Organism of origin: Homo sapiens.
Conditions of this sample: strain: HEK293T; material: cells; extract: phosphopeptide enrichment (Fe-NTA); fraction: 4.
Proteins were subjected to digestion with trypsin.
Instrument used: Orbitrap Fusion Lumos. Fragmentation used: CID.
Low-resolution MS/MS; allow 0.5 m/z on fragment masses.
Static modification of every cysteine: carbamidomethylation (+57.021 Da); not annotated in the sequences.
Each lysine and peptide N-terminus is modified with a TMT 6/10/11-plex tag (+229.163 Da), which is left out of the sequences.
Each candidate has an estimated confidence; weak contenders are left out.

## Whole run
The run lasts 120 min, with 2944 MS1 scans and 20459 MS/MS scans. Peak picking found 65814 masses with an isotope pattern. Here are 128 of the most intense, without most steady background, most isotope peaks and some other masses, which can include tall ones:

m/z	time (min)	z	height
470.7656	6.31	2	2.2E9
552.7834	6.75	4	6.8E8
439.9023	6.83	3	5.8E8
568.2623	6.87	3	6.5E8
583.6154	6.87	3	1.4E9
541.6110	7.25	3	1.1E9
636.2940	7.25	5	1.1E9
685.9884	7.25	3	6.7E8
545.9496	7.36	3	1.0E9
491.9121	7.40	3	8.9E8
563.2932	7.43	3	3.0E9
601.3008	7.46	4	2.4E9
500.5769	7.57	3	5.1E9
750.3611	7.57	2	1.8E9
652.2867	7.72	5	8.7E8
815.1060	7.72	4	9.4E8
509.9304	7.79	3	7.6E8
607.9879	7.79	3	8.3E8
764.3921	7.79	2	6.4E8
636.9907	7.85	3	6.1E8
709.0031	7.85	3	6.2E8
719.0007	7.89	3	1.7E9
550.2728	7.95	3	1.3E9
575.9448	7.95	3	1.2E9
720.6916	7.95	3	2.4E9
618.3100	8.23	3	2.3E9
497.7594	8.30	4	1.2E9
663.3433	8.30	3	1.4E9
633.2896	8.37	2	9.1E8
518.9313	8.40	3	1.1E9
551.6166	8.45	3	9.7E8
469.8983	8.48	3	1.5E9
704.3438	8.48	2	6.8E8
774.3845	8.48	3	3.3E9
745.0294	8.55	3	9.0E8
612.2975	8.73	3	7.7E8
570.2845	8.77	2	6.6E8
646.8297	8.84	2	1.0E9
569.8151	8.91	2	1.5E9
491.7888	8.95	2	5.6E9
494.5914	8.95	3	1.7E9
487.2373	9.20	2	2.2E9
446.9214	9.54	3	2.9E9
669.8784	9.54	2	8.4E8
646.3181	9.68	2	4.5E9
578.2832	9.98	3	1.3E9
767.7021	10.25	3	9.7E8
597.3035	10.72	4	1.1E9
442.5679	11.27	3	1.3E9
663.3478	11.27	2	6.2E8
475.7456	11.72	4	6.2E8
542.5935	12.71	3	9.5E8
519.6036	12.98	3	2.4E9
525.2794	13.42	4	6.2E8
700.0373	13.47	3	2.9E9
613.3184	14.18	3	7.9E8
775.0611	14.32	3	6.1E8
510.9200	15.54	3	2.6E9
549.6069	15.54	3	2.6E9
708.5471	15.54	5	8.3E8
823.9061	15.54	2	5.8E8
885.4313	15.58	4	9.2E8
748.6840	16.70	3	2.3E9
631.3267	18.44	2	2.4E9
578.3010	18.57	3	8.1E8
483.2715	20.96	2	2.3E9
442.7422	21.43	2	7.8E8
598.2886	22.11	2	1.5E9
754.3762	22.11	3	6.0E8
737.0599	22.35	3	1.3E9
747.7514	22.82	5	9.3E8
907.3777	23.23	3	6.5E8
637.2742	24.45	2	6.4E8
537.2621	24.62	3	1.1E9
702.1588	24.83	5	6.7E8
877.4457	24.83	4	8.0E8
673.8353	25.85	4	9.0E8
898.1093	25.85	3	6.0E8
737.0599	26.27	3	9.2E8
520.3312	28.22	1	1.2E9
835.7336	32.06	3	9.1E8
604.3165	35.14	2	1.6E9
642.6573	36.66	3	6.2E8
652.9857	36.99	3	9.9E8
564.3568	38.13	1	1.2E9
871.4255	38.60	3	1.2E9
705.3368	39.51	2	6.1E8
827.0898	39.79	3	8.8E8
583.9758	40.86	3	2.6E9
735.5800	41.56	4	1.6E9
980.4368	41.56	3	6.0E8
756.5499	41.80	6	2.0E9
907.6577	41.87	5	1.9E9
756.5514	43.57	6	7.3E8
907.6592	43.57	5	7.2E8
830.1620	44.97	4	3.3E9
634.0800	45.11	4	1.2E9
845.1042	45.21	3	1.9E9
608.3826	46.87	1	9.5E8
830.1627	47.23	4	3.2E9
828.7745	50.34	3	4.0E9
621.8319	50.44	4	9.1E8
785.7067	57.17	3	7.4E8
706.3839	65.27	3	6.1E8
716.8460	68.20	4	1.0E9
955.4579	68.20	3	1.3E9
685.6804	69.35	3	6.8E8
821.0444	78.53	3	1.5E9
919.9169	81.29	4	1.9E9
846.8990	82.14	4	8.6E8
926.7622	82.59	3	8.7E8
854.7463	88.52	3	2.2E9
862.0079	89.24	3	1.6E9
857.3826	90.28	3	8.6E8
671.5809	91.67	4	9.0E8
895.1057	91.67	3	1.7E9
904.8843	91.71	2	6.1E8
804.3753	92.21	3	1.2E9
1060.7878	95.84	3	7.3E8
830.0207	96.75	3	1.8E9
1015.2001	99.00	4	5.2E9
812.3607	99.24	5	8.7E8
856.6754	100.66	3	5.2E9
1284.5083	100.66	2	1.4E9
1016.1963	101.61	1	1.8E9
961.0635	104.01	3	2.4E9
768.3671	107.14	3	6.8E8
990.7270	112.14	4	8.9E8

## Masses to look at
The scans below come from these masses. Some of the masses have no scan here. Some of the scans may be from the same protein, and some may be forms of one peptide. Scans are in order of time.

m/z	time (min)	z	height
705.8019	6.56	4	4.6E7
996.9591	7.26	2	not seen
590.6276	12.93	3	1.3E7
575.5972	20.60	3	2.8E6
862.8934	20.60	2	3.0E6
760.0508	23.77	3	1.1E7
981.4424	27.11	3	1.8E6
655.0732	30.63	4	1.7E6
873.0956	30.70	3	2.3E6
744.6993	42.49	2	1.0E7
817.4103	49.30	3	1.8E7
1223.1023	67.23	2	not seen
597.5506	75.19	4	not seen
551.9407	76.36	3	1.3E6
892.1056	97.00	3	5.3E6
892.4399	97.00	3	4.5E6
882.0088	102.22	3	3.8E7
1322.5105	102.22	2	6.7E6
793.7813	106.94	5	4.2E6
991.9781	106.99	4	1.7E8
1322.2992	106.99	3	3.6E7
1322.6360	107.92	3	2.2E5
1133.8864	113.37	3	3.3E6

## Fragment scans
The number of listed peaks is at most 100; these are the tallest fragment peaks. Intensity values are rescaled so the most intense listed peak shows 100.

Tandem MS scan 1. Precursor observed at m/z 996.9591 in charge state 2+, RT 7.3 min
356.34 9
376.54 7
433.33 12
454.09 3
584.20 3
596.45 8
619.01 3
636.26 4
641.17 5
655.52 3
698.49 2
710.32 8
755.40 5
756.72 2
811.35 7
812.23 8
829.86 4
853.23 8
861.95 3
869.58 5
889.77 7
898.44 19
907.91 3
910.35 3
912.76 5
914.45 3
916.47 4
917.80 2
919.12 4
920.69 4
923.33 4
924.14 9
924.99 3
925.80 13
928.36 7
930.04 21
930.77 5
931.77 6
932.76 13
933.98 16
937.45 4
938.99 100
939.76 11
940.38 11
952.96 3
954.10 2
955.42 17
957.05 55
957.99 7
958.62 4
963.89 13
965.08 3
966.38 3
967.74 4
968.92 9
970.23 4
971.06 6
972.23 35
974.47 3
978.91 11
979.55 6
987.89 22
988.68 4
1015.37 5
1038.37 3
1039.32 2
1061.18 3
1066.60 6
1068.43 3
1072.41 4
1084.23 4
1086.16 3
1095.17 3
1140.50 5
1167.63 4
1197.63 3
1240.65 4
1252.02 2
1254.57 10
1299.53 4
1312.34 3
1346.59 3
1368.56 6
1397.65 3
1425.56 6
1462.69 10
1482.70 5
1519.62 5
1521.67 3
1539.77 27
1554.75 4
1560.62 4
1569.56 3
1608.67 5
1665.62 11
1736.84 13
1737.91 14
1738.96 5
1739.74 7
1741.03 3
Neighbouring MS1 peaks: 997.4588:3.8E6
Assigned peaks:
y2 +GK: 433.33
y3 +Y: 596.45
y4 +N: 710.32
y5 +T: 811.35
y6 +S: 898.44
y7 +G: 955.42
y9 +GQ: 1140.50
y10 +G: 1197.63
y11 +G: 1254.57
y13 +GG: 1368.56
y14 +G: 1425.56
y15 +G: 1482.70
y16 +G: 1539.77
b2 +GS(ph): 454.09
b9: 853.23
b10 +G: 910.35
b11 +Q: 1038.37
b15: 1397.65
b16 +Y: 1560.62
y7-18: 937.45
y16-18: 1521.67
y17-98: 1608.67
b2-98: 356.34
b6-98: 584.20
b7-98: 641.17
b8-98: 698.49
b9-98: 755.40
b10-98: 812.23
b11-98: 940.38
b15-98: 1299.53
b16-98: 1462.69
b17-98: 1519.62
prec-18^2+: 987.89
b11 isotope: 1039.32
Proposed peptide: GS(ph)GGGGGGGGQGSTNYGK (prob. 99%)

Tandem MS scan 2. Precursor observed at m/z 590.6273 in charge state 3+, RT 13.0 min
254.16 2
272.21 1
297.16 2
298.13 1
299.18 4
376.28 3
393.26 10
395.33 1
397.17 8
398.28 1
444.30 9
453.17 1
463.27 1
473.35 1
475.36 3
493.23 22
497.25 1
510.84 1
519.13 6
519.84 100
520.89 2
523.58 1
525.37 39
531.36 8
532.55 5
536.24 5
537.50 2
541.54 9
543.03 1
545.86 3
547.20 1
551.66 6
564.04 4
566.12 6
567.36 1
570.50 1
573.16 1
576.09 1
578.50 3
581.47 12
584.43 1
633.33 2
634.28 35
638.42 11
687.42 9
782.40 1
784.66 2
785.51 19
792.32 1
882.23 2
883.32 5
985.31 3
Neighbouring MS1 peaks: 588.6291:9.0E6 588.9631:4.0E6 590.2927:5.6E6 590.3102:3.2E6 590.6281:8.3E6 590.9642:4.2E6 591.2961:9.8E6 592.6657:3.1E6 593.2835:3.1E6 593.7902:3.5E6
Assigned peaks:
y1 +K: 376.28
y6: 785.51
y6^2+: 393.26
y8^2+ +PR: 519.84
y11^2+ +PGT(ph): 687.42
b1 +S(ph): 397.17
b6: 985.31
y11-98^2+: 638.42
b4-98: 634.28
b6-98^2+: 444.30
b8-18^2+: 581.47
b6^2+ or b7-98^2+: 493.23
b8-98^2+ or b7^2+: 541.54
b1 isotope: 398.28
Proposed peptide: S(ph)PGT(ph)PRPPGASK (prob. 99%)

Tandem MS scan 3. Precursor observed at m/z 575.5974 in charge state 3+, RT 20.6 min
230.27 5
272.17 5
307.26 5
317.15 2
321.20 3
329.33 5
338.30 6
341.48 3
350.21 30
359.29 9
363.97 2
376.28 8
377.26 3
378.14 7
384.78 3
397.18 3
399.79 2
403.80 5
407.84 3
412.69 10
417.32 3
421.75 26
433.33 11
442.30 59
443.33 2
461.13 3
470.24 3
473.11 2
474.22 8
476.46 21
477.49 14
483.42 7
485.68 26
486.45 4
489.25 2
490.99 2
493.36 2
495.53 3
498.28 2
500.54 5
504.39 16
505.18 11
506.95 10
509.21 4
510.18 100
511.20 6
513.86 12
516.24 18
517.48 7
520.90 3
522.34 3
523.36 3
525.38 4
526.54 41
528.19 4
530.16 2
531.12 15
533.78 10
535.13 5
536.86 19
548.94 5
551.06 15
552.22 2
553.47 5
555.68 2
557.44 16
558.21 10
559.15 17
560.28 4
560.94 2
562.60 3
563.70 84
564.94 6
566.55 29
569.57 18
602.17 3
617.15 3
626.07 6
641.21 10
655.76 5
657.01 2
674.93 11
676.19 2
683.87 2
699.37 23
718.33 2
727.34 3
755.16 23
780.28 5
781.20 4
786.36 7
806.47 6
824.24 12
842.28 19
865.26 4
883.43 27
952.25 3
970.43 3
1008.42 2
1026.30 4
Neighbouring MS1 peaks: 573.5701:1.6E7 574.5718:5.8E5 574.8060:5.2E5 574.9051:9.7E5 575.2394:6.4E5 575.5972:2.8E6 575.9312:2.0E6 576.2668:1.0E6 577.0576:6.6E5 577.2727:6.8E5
Assigned peaks:
y2 +PR: 272.17
y3 +S: 359.29
y4 +D: 474.22
y5 +Q: 602.17
y6 +P: 699.37
y6^2+: 350.21
y7 +S: 786.36
y8 +P: 883.43
y8^2+: 442.30
y9 +S: 970.43
y9^2+: 485.68
b1 +S(ph): 397.18
b3 +PF: 641.21
b4 +N: 755.16
b5 +S: 842.28
b7^2+ +PS: 513.86
y8-18^2+: 433.33
y10-18^2+: 533.78
b5-18: 824.24
b10-18^2+: 674.93
prec-18^3+: 569.57
Proposed peptide: S(ph)PFNSPSPQDSPR (prob. 95%)

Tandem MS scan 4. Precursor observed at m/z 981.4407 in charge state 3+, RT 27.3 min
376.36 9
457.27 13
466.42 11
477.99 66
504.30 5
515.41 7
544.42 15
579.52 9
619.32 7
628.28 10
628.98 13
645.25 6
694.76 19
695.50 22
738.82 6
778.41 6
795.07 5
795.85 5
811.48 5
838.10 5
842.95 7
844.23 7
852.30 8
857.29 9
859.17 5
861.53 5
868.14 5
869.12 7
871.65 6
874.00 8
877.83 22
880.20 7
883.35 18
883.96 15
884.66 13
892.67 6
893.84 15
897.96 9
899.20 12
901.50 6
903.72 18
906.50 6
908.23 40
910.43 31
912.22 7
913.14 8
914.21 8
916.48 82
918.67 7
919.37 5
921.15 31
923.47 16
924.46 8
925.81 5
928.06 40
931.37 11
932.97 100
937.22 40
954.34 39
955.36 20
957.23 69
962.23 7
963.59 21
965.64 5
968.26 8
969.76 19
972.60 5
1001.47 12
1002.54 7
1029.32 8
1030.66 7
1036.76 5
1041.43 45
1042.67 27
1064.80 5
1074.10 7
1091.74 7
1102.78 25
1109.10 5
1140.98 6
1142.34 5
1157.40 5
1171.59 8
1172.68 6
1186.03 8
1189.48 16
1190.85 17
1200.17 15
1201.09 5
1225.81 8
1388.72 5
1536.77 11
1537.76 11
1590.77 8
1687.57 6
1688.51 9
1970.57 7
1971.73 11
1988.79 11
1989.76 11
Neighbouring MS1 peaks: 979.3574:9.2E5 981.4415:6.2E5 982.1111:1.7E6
Assigned peaks:
y4: 457.27
y5 +S: 544.42
y6 +T: 645.25
y8 +PD: 857.29
y9 +P: 954.34
y9^2+: 477.99
y10 +S: 1041.43
y13 +PSY: 1388.72
y16^2+ +PTS(ph): 877.83
y17^2+ +S: 921.15
b9: 1001.47
b11 +TS: 1189.48
b18: 1988.79
b22^2+: 1200.17
y6-17: 628.28
b11-18: 1171.59
y13^2+ or b13^2+: 694.76
y9 isotope: 955.36
b9 isotope: 1002.54
b11-18 isotope: 1172.68
b18 isotope: 1989.76
Proposed peptide: PATTSEGGATSPTS(ph)PSYSPPDTSPANR (prob. 85%) / PATTSEGGATSPT(ph)SPSYSPPDTSPANR (prob. 5%)

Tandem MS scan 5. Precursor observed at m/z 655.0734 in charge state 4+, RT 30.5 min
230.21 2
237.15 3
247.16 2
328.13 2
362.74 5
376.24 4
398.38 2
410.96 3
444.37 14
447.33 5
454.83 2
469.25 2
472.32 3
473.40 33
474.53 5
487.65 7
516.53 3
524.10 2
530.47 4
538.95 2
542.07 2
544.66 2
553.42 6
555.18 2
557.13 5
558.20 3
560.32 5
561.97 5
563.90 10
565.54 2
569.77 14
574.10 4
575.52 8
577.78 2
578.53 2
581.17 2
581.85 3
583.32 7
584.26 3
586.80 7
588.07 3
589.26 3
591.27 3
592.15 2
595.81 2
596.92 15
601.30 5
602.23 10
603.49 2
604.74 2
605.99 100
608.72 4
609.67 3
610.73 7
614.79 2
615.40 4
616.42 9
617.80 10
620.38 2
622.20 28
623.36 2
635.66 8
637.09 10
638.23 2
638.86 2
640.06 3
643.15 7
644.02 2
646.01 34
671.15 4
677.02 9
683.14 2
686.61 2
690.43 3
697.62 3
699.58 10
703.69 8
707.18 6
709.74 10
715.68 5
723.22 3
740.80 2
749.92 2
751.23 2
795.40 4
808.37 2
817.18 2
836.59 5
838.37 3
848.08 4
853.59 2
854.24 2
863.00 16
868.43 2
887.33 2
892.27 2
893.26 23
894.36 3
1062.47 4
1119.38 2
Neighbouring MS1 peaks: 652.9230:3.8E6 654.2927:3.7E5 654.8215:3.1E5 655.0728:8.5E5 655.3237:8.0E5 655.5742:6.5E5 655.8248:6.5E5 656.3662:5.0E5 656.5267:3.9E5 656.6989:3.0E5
Assigned peaks:
y1 +K: 376.24
y2 +P: 473.40
y6^2+: 444.37
y11^2+: 699.58
y12^2+ +T: 749.92
y14^2+ +PE: 863.00
b7: 893.26
b7-98: 795.40
b10-18^2+ or b10-17^2+: 602.23
y2 isotope: 474.53
b7 isotope: 894.36
Proposed peptide: EGAAS(ph)PAPETPQPTSPETSPK (prob. 99%)

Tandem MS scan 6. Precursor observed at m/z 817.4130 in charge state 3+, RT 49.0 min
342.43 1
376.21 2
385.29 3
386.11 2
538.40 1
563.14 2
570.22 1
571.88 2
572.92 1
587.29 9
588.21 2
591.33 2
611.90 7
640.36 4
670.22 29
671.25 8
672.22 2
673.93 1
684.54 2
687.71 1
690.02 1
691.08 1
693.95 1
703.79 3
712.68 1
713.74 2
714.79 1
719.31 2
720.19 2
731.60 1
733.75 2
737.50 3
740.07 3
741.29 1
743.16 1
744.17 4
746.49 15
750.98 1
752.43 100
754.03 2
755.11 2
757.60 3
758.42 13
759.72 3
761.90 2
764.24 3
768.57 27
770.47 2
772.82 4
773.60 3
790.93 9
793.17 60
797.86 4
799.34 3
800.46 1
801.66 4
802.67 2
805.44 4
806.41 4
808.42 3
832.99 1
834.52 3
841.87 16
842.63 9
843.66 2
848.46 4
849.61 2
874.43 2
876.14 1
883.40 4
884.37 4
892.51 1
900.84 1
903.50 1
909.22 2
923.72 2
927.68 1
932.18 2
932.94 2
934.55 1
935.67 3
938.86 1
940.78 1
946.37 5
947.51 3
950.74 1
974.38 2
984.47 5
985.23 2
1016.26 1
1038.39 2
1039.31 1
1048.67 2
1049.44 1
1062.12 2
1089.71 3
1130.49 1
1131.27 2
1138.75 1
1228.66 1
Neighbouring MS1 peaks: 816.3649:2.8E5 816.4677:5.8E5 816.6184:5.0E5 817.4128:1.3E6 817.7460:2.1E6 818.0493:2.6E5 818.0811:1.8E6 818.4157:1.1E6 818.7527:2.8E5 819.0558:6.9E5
Assigned peaks:
y3 +PIR: 385.29
y6 +TVS(ph): 752.43
y8 +PP: 946.37
y13^2+: 841.87
b3 +QND: 587.29
b4 +T(ph): 768.57
b6^2+ +PK: 611.90
b4-98: 670.22
b6-98^2+: 563.14
b9-98^2+: 703.79
b14-98^2+: 984.47
b16-98^2+: 1089.71
y13-98^2+ or y12^2+: 793.17
b3 isotope: 588.21
b4-98 isotope: 671.25
y8 isotope: 947.51
Proposed peptide: QNDT(ph)PKGPQPPTVS(ph)PIR (prob. 90%) / QNDT(ph)PKGPQPPT(ph)VSPIR (prob. 5%)

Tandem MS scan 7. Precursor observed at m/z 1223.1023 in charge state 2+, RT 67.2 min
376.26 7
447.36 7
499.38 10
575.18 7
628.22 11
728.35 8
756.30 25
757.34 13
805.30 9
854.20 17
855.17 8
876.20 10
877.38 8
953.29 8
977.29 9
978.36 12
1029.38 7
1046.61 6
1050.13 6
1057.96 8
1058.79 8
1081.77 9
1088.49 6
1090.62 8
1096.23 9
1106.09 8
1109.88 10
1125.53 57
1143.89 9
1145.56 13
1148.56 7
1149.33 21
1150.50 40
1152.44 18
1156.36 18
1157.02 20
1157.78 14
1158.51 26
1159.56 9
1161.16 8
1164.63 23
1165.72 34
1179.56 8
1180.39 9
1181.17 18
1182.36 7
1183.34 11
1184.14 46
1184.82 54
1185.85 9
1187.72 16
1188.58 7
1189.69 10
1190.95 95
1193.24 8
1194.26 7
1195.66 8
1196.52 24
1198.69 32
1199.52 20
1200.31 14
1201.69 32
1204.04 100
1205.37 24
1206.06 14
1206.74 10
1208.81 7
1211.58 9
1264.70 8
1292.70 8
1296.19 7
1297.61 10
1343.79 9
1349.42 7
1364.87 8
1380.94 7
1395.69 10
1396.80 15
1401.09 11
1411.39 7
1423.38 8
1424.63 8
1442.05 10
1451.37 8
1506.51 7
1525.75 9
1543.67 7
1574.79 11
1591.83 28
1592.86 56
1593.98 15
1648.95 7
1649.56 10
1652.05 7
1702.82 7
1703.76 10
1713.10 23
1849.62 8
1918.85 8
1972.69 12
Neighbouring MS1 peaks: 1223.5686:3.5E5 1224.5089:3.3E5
Assigned peaks:
y1 +K: 376.26
y2 +A: 447.36
y3 +Q: 575.18
y5 +TE: 805.30
y6 +A: 876.20
y7 +T: 977.29
y9 +TA: 1149.33
y10 +D: 1264.70
y11 +M: 1395.69
y13 +PV: 1591.83
b5: 854.20
b7 +PV: 1050.13
b8 +M: 1181.17
b9 +D: 1296.19
y14-17: 1702.82
b4-98: 628.22
b5-98: 756.30
b11-17: 1451.37
b5-98 isotope: 757.34
b5 isotope: 855.17
b8 isotope: 1182.36
Proposed peptide: S(ph)LSEQPVMDTATATEQAK (prob. 55%) / SLS(ph)EQPVMDTATATEQAK (prob. 45%)

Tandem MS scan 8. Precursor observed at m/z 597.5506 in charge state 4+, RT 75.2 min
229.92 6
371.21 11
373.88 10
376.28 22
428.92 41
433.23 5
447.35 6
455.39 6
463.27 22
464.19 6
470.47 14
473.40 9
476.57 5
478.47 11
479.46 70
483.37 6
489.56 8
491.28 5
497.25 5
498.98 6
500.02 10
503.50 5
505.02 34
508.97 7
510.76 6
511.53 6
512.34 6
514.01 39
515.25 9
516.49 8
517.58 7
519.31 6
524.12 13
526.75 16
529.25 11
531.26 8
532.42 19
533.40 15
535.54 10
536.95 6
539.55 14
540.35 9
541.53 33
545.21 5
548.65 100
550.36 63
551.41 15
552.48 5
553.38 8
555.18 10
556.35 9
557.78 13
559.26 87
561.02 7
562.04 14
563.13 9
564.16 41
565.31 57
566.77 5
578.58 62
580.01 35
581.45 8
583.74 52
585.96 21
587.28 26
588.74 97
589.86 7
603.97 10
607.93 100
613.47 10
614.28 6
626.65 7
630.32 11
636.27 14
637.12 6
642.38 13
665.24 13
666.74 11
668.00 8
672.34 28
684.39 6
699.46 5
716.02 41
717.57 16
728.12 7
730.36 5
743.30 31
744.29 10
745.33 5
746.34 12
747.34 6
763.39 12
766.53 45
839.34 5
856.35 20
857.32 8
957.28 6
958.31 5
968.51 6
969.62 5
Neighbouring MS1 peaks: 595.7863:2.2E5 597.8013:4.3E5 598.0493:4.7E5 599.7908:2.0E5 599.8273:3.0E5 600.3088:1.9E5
Assigned peaks:
y1 +K: 376.28
y2 +S: 463.27
y3 +S: 550.36
y5 +PV: 746.34
y5^2+: 373.88
y9^2+: 607.93
y10^2+ +E: 672.34
y11^2+ +S: 716.02
y12^2+ +T: 766.53
b4: 630.32
b5 +L: 743.30
b6 +L: 856.35
b9^2+ +TSE: 587.28
y12-98^2+: 717.57
b3-18: 555.18
a3: 545.21
y8^2+ or y9-98^2+: 559.26
y2 isotope: 464.19
y3 isotope: 551.41
b5 isotope: 744.29
y5 isotope: 747.34
b6 isotope: 857.32
Proposed peptide: EVDGLLTSEPM(ox)GS(ph)PVSSK (prob. 95%)

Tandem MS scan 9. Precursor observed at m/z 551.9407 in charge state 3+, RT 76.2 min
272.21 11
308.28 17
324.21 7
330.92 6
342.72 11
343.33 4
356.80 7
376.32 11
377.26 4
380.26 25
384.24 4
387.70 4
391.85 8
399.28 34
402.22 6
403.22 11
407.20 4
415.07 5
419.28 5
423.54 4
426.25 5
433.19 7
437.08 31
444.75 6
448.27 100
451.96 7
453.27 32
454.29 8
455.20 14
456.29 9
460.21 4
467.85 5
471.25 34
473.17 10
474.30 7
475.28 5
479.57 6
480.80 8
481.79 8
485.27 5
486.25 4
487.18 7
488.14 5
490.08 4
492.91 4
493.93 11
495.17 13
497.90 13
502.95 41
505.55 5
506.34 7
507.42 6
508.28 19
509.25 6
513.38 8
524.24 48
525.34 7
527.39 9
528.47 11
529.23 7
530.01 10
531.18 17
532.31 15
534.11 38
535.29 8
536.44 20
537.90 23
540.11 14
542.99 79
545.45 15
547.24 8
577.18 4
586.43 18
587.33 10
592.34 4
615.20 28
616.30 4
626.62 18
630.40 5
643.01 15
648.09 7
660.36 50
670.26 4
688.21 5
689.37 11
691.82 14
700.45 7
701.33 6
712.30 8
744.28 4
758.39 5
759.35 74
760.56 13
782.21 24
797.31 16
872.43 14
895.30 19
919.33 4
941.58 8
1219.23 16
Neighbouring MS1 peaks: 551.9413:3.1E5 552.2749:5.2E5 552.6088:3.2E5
Assigned peaks:
y2 +PR: 272.21
y3 +M: 403.22
y5 +PD: 615.20
y5^2+: 308.28
y6 +S(ph): 782.21
y7 +L: 895.30
y7^2+: 448.27
y8^2+ +V: 497.90
b3 +STE: 547.24
b4 +L: 660.36
b5 +V: 759.35
b6 +L: 872.43
b6^2+: 437.08
y6-98^2+: 342.72
y7-98: 797.31
y7-98^2+: 399.28
b7-98: 941.58
b7-98^2+: 471.25
b10-98^2+: 643.01
b10^2+ or b11-98^2+: 691.82
y5 isotope: 616.30
Proposed peptide: STELVLS(ph)PDMPR (prob. 99%)

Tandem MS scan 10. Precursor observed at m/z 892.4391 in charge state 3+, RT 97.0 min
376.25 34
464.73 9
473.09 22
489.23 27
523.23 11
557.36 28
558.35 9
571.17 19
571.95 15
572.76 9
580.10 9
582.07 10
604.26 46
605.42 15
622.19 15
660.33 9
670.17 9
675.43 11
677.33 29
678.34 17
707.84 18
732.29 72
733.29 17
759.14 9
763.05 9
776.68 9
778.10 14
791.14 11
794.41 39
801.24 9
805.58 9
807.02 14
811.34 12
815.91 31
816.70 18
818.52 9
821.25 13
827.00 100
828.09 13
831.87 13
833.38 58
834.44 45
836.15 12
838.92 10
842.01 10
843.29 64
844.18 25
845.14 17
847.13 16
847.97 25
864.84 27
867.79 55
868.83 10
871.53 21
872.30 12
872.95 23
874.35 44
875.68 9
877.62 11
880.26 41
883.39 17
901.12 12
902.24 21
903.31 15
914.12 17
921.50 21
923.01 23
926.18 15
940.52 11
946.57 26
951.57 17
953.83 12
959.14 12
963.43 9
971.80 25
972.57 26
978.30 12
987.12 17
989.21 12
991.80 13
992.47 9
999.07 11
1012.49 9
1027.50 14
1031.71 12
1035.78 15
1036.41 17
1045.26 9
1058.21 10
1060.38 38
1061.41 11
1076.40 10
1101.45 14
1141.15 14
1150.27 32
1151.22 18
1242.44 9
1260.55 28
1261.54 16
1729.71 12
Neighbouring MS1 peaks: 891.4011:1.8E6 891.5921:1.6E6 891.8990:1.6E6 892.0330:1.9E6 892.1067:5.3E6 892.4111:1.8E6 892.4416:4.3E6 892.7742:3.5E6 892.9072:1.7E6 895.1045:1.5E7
Assigned peaks:
y1 +K: 376.25
y2 +L: 489.23
y3 +D: 604.26
y4 +A: 675.43
y5 +G: 732.29
y6 +T: 833.38
y7 +L: 946.57
y11^2+: 707.84
y14^2+ +ATV: 843.29
b4: 660.33
b8: 1060.38
b10 +TV: 1260.55
b14^2+: 864.84
b15^2+ +L: 921.50
b16^2+ +T: 971.80
b18^2+ +GA: 1036.41
b20^2+ +DL: 1150.27
y14-98^2+: 794.41
y17-98^2+: 959.14
b14-98^2+: 815.91
b16-98^2+: 923.01
b18-98^2+: 987.12
a6: 874.35
y16^2+ or b17-98^2+: 951.57
y3 isotope: 605.42
y5 isotope: 733.29
b8 isotope: 1061.41
b10 isotope: 1261.54
Proposed peptide: SLDDLESATVS(ph)DGELTGADLK isolated at M+1 (prob. 85%) / SLDDLESAT(ph)VSDGELTGADLK isolated at M+1 (prob. 10%)

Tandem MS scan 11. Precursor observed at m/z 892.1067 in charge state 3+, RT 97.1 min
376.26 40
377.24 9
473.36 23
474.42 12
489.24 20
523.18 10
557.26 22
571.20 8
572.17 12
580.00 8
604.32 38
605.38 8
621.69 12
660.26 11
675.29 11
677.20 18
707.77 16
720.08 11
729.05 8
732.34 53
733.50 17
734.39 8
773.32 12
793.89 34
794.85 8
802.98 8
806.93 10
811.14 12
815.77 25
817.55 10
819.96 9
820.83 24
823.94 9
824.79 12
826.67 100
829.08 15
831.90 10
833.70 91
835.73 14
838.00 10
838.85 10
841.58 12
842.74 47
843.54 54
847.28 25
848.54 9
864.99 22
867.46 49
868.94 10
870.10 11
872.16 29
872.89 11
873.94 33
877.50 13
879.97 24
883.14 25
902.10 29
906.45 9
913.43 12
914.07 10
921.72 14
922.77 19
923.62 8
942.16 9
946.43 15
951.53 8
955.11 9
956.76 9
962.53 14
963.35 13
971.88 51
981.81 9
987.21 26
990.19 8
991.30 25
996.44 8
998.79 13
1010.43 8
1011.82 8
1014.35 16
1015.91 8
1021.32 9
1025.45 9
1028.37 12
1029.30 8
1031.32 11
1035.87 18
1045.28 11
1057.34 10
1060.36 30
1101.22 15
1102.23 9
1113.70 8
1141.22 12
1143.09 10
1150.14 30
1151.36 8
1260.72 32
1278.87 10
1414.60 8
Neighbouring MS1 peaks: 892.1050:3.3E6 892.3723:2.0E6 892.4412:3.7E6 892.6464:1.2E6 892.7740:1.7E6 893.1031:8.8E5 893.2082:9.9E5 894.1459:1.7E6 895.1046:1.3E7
Assigned peaks:
y1 +K: 376.26
y2 +L: 489.24
y3 +D: 604.32
y4 +A: 675.29
y5 +G: 732.34
y6 +T: 833.70
y7 +L: 946.43
y11: 1414.60
y11^2+: 707.77
y14^2+ +ATV: 843.54
b4: 660.26
b5 +L: 773.32
b8 +ESA: 1060.36
b10 +TV: 1260.72
b14^2+: 864.99
b16^2+ +LT: 971.88
b18^2+ +GA: 1035.87
b20^2+ +DL: 1150.14
b18-98^2+: 987.21
b20-98^2+: 1101.22
y16^2+ or b17-98^2+: 951.53
y1 isotope: 377.24
y3 isotope: 605.38
y5 isotope: 733.50
Proposed peptide: SLDDLESATVS(ph)DGELTGADLK (prob. 70%) / SLDDLESAT(ph)VSDGELTGADLK (prob. 15%) / SLDDLES(ph)ATVSDGELTGADLK (prob. 15%)

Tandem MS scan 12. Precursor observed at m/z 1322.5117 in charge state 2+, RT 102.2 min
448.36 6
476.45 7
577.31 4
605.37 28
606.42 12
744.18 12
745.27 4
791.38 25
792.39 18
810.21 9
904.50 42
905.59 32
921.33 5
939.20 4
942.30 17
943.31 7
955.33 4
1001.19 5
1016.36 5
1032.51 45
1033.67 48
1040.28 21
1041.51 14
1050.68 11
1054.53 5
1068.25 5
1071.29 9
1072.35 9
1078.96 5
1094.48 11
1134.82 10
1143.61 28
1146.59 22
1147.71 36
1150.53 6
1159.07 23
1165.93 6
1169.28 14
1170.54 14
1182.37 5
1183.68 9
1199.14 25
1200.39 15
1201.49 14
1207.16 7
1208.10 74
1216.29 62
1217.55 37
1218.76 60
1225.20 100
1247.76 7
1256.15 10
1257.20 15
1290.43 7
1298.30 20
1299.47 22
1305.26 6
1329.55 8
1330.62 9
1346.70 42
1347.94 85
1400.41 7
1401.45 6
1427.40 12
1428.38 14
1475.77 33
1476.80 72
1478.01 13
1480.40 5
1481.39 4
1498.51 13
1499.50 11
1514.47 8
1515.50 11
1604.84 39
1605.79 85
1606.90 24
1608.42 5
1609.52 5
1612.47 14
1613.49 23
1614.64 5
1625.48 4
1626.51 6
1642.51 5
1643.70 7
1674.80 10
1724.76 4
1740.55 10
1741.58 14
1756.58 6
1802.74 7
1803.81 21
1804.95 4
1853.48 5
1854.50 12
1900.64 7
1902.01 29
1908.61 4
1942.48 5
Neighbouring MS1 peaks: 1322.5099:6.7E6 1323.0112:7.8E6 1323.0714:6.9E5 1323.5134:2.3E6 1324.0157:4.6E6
Assigned peaks:
y6: 744.18
y8 +S(ph)E: 1040.28
y9 +E: 1169.28
y10 +E: 1298.30
y11 +E: 1427.40
y12 +A: 1498.51
y13 +N: 1612.47
y14 +Q: 1740.55
y15 +L: 1853.48
b2 +FV: 476.45
b3 +E: 605.37
b4 +W: 791.38
b5 +L: 904.50
b6 +Q: 1032.51
b7 +N: 1146.59
b8 +A: 1217.55
b9 +E: 1346.70
b10 +E: 1475.77
b11 +E: 1604.84
y8-98: 942.30
y9-98: 1071.29
y10-98: 1200.39
y12-98: 1400.41
y12-18: 1480.40
y13-98: 1514.47
y14-98: 1642.51
b13-98: 1802.74
a2: 448.36
b3 isotope: 606.42
y6 isotope: 745.27
y8-98 isotope: 943.31
y10-98 isotope: 1201.49
y12-98 isotope: 1401.45
y11 isotope: 1428.38
y12 isotope: 1499.50
Proposed peptide: FVEWLQNAEEES(ph)ES(ph)EGEEN (prob. 99%)

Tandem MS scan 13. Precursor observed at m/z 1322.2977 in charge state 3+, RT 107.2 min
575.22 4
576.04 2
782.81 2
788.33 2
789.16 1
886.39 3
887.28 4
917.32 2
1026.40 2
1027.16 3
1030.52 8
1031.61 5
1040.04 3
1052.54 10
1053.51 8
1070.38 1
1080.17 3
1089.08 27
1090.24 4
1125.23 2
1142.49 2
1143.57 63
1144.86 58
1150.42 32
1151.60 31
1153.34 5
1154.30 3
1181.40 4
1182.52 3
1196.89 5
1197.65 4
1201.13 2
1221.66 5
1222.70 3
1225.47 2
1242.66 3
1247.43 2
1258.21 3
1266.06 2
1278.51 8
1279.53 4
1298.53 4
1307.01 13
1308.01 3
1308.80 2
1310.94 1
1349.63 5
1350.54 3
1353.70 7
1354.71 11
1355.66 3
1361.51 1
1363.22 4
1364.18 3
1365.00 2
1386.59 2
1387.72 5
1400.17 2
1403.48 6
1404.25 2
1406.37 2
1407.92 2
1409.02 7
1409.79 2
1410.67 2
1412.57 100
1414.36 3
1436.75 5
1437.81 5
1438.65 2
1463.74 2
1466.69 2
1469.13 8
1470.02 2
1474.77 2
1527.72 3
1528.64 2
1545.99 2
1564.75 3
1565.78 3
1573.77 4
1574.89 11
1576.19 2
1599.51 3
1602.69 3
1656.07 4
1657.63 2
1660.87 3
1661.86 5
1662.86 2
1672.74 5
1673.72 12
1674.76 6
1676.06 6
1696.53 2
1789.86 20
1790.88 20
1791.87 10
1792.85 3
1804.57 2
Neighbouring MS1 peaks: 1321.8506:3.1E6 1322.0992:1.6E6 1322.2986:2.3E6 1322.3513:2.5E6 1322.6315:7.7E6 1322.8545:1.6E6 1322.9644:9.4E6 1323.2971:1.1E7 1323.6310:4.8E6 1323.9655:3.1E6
Assigned peaks:
y5: 575.22
y8 +PTL: 886.39
y10 +PS(ph): 1150.42
y11 +A: 1221.66
y13 +AG: 1349.63
y14 +S: 1436.75
y16 +GA: 1564.75
y25^2+: 1307.01
b6: 788.33
b7 +E: 917.32
b8 +L: 1030.52
b9 +L: 1143.57
b11 +PL: 1353.70
b12 +G: 1410.67
b13 +Y: 1573.77
b14 +S: 1660.87
b15 +E: 1789.86
y10-98: 1052.54
y16-98: 1466.69
y5 isotope: 576.04
b8 isotope: 1031.61
y13 isotope: 1350.54
y14 isotope: 1437.81
y16 isotope: 1565.78
b15 isotope: 1790.88
Proposed peptide: EGSLGDELLPLGYSEPEQQEGASAGAPS(ph)PTLELASR (prob. 90%)

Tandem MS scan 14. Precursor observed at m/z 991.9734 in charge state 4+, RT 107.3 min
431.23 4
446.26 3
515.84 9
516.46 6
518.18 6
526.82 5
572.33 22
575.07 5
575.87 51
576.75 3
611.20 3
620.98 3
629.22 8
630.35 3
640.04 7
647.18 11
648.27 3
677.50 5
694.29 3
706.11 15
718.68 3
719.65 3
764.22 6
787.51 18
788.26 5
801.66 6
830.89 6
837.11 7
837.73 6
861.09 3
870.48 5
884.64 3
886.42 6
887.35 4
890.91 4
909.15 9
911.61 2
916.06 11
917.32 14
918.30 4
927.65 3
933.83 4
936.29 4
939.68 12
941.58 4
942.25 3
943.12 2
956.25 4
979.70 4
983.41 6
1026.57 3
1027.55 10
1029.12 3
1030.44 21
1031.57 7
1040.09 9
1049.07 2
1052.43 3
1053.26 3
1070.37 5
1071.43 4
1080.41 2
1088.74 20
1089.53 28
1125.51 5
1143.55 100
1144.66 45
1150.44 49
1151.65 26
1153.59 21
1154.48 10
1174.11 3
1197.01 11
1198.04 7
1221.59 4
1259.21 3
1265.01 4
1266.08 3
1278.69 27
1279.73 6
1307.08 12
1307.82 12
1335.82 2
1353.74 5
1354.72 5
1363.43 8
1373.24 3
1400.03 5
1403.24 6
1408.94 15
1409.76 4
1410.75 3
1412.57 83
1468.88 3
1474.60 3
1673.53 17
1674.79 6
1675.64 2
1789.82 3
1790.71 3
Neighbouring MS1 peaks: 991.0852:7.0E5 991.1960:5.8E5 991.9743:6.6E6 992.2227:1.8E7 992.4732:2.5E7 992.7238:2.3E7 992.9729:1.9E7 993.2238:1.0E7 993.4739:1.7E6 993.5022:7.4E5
Same neutral mass as scan 13, at another charge and at about the same time. The peaks in common include that scan's b8, b9, b11, b15, y8, y10, y11 and y25^2+.
Assigned peaks:
y4: 446.26
y8: 886.42
y10 +PS(ph): 1150.44
y10^2+: 575.87
y11 +A: 1221.59
y11^2+: 611.20
y20^2+: 1040.09
y21^2+ +P: 1088.74
y23^2+ +SE: 1197.01
y25^2+ +GY: 1307.08
b6: 788.26
b7 +E: 917.32
b8 +L: 1030.44
b8^2+: 515.84
b9 +L: 1143.55
b9^2+: 572.33
b11 +PL: 1353.74
b12^2+ +G: 706.11
b13^2+ +Y: 787.51
b15 +SE: 1789.82
b22^2+: 1265.01
y10-98: 1052.43
y10-98^2+: 526.82
b9-18: 1125.51
y8 isotope: 887.35
b7 isotope: 918.30
b8 isotope: 1031.57
y10-98 isotope: 1053.26
b9 isotope: 1144.66
b11 isotope: 1354.72
b15 isotope: 1790.71
Proposed peptide: EGSLGDELLPLGYSEPEQQEGASAGAPS(ph)PTLELASR (prob. 95%)

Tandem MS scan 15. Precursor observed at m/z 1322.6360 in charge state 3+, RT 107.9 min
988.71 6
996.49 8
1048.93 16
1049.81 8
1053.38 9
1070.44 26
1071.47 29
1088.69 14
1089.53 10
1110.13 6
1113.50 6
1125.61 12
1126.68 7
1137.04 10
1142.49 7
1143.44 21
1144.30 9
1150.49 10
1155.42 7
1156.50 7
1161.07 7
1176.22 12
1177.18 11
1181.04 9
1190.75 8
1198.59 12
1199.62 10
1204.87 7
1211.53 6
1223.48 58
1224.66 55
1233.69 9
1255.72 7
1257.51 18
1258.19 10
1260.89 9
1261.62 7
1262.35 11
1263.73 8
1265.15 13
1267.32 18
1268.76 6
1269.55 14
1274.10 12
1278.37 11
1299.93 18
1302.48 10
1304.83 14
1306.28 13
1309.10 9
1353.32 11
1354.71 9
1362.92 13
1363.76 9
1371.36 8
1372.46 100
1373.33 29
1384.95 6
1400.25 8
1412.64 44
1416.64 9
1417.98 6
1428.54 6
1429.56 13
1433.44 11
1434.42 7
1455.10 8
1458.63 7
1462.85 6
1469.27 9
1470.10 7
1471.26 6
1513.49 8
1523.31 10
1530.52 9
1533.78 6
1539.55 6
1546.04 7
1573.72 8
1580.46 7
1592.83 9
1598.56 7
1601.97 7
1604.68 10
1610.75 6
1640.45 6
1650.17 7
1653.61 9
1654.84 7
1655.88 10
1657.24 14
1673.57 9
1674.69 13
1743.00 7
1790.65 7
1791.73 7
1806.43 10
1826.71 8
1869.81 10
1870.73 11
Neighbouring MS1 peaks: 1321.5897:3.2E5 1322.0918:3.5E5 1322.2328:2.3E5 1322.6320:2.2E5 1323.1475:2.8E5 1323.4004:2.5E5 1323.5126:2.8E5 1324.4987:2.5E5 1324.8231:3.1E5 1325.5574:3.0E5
Assigned peaks:
y10: 1070.44
y12 +GA: 1198.59
y13 +A: 1269.55
y21^2+: 1088.69
b9: 1143.44
b13: 1573.72
b22^2+: 1265.15
b25^2+ +S(ph)AG: 1412.64
y26^2+ or y27-98^2+: 1362.92
b9 isotope: 1144.30
y12 isotope: 1199.62
Proposed peptide: EGSLGDELLPLGYSEPEQQEGAS(ph)AGAPSPTLELASR isolated at M+1 (prob. 35%) / EGS(ph)LGDELLPLGYSEPEQQEGASAGAPSPTLELASR isolated at M+1 (prob. 15%) / EGSLGDELLPLGYS(ph)EPEQQEGASAGAPSPTLELASR isolated at M+1 (prob. 10%) / EGSLGDELLPLGYSEPEQQEGASAGAPS(ph)PTLELASR isolated at M+1 (prob. 10%)

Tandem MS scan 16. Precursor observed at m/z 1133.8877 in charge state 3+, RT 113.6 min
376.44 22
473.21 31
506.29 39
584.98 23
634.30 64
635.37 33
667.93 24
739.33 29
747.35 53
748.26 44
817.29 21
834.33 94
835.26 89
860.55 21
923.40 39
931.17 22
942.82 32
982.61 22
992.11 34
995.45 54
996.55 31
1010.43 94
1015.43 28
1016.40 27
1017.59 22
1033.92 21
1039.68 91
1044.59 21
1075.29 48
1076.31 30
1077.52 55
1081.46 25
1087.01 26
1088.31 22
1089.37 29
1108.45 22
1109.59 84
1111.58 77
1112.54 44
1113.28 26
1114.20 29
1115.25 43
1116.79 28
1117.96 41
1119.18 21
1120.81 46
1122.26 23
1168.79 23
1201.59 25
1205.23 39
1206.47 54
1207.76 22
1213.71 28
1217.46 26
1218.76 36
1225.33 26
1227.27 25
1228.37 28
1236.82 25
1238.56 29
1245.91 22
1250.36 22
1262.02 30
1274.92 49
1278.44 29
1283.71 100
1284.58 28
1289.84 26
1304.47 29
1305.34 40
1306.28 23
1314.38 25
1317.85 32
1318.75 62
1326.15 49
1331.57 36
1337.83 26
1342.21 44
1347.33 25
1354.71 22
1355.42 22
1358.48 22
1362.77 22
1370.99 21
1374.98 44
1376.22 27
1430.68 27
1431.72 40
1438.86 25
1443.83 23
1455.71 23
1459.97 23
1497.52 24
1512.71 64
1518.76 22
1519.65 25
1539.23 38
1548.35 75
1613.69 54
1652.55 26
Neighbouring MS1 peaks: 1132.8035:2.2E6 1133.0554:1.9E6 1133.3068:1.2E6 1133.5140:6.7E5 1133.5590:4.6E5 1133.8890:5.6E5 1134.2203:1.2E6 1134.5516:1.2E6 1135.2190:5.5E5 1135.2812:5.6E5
Assigned peaks:
y4: 506.29
y5 +Q: 634.30
y6 +L: 747.35
y7 +S: 834.33
y13: 1518.76
y25^2+: 1331.57
b5: 739.33
b8 +SAL: 1010.43
b9 +T: 1111.58
b18^2+: 992.11
b22^2+: 1227.27
b23^2+ +L: 1283.71
b27^2+: 1512.71
b29^2+ +AM: 1613.69
b3-98: 473.21
b19-18^2+: 1039.68
b26-18^2+: 1438.86
y5 isotope: 635.37
b9 isotope: 1112.54
y13 isotope: 1519.65
Proposed peptide: SSS(ph)PASALTPEGEATSVTLVEELSLQEAMR (prob. 60%) / SS(ph)SPASALTPEGEATSVTLVEELSLQEAMR (prob. 15%) / SSSPAS(ph)ALTPEGEATSVTLVEELSLQEAMR (prob. 5%) / S(ph)SSPASALTPEGEATSVTLVEELSLQEAMR (prob. 5%)

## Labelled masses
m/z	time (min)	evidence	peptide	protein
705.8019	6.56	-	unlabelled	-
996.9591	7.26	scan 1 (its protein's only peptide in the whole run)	GS(ph)GGGGGGGGQGSTNYGK	HNRNPAB (rests on one peptide)
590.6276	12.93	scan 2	S(ph)PGT(ph)PRPPGASK	CCDC9
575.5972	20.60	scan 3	S(ph)PFNSPSPQDSPR	NFIC
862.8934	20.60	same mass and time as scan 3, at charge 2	S(ph)PFNSPSPQDSPR	NFIC
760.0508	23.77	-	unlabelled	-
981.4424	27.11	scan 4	PATTSEGGATSPTS(ph)PSYSPPDTSPANR (site uncertain)	NFIC
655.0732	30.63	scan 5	EGAAS(ph)PAPETPQPTSPETSPK	CCDC9
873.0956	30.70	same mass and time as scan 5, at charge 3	EGAAS(ph)PAPETPQPTSPETSPK	CCDC9
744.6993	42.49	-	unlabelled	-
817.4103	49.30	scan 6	QNDT(ph)PKGPQPPTVS(ph)PIR (site uncertain)	NOP2
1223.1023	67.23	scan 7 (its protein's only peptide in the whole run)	S(ph)LSEQPVMDTATATEQAK (site uncertain)	NELFE (rests on one peptide)
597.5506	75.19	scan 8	EVDGLLTSEPM(ox)GS(ph)PVSSK	ATXN2L
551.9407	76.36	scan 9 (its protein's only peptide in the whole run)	STELVLS(ph)PDMPR	RB1CC1 (rests on one peptide)
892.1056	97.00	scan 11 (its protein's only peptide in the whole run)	SLDDLESATVS(ph)DGELTGADLK (site uncertain)	RGS12 (rests on one peptide)
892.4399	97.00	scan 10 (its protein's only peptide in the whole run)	SLDDLESATVS(ph)DGELTGADLK isolated at M+1 (site uncertain)	RGS12 (rests on one peptide)
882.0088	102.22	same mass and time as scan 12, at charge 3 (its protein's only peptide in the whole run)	FVEWLQNAEEES(ph)ES(ph)EGEEN	BZW2 (rests on one peptide)
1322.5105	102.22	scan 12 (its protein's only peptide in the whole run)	FVEWLQNAEEES(ph)ES(ph)EGEEN	BZW2 (rests on one peptide)
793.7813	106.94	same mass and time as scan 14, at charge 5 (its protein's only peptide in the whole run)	EGSLGDELLPLGYSEPEQQEGASAGAPS(ph)PTLELASR	KCTD12 (rests on one peptide)
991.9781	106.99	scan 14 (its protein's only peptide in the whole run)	EGSLGDELLPLGYSEPEQQEGASAGAPS(ph)PTLELASR	KCTD12 (rests on one peptide)
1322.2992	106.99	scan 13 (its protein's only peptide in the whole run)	EGSLGDELLPLGYSEPEQQEGASAGAPS(ph)PTLELASR	KCTD12 (rests on one peptide)
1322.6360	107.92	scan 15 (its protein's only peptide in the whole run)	EGSLGDELLPLGYSEPEQQEGAS(ph)AGAPSPTLELASR isolated at M+1 (only a guess)	KCTD12, if the peptide is right (rests on one peptide)
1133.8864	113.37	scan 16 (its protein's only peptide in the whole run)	SSS(ph)PASALTPEGEATSVTLVEELSLQEAMR (site uncertain)	SALL2 (rests on one peptide)

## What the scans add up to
- Scans 2 and 5: 2 peptides of Coiled-coil domain-containing protein 9 (CCDC9, Q9Y3X0). These scans cover residues 80-91 and 372-392 of its 531 residues.
- Scans 3 and 4: 2 peptides of Nuclear factor 1 C-type (NFIC, P08651). These scans cover residues 333-345 and 460-486 of its 508 residues.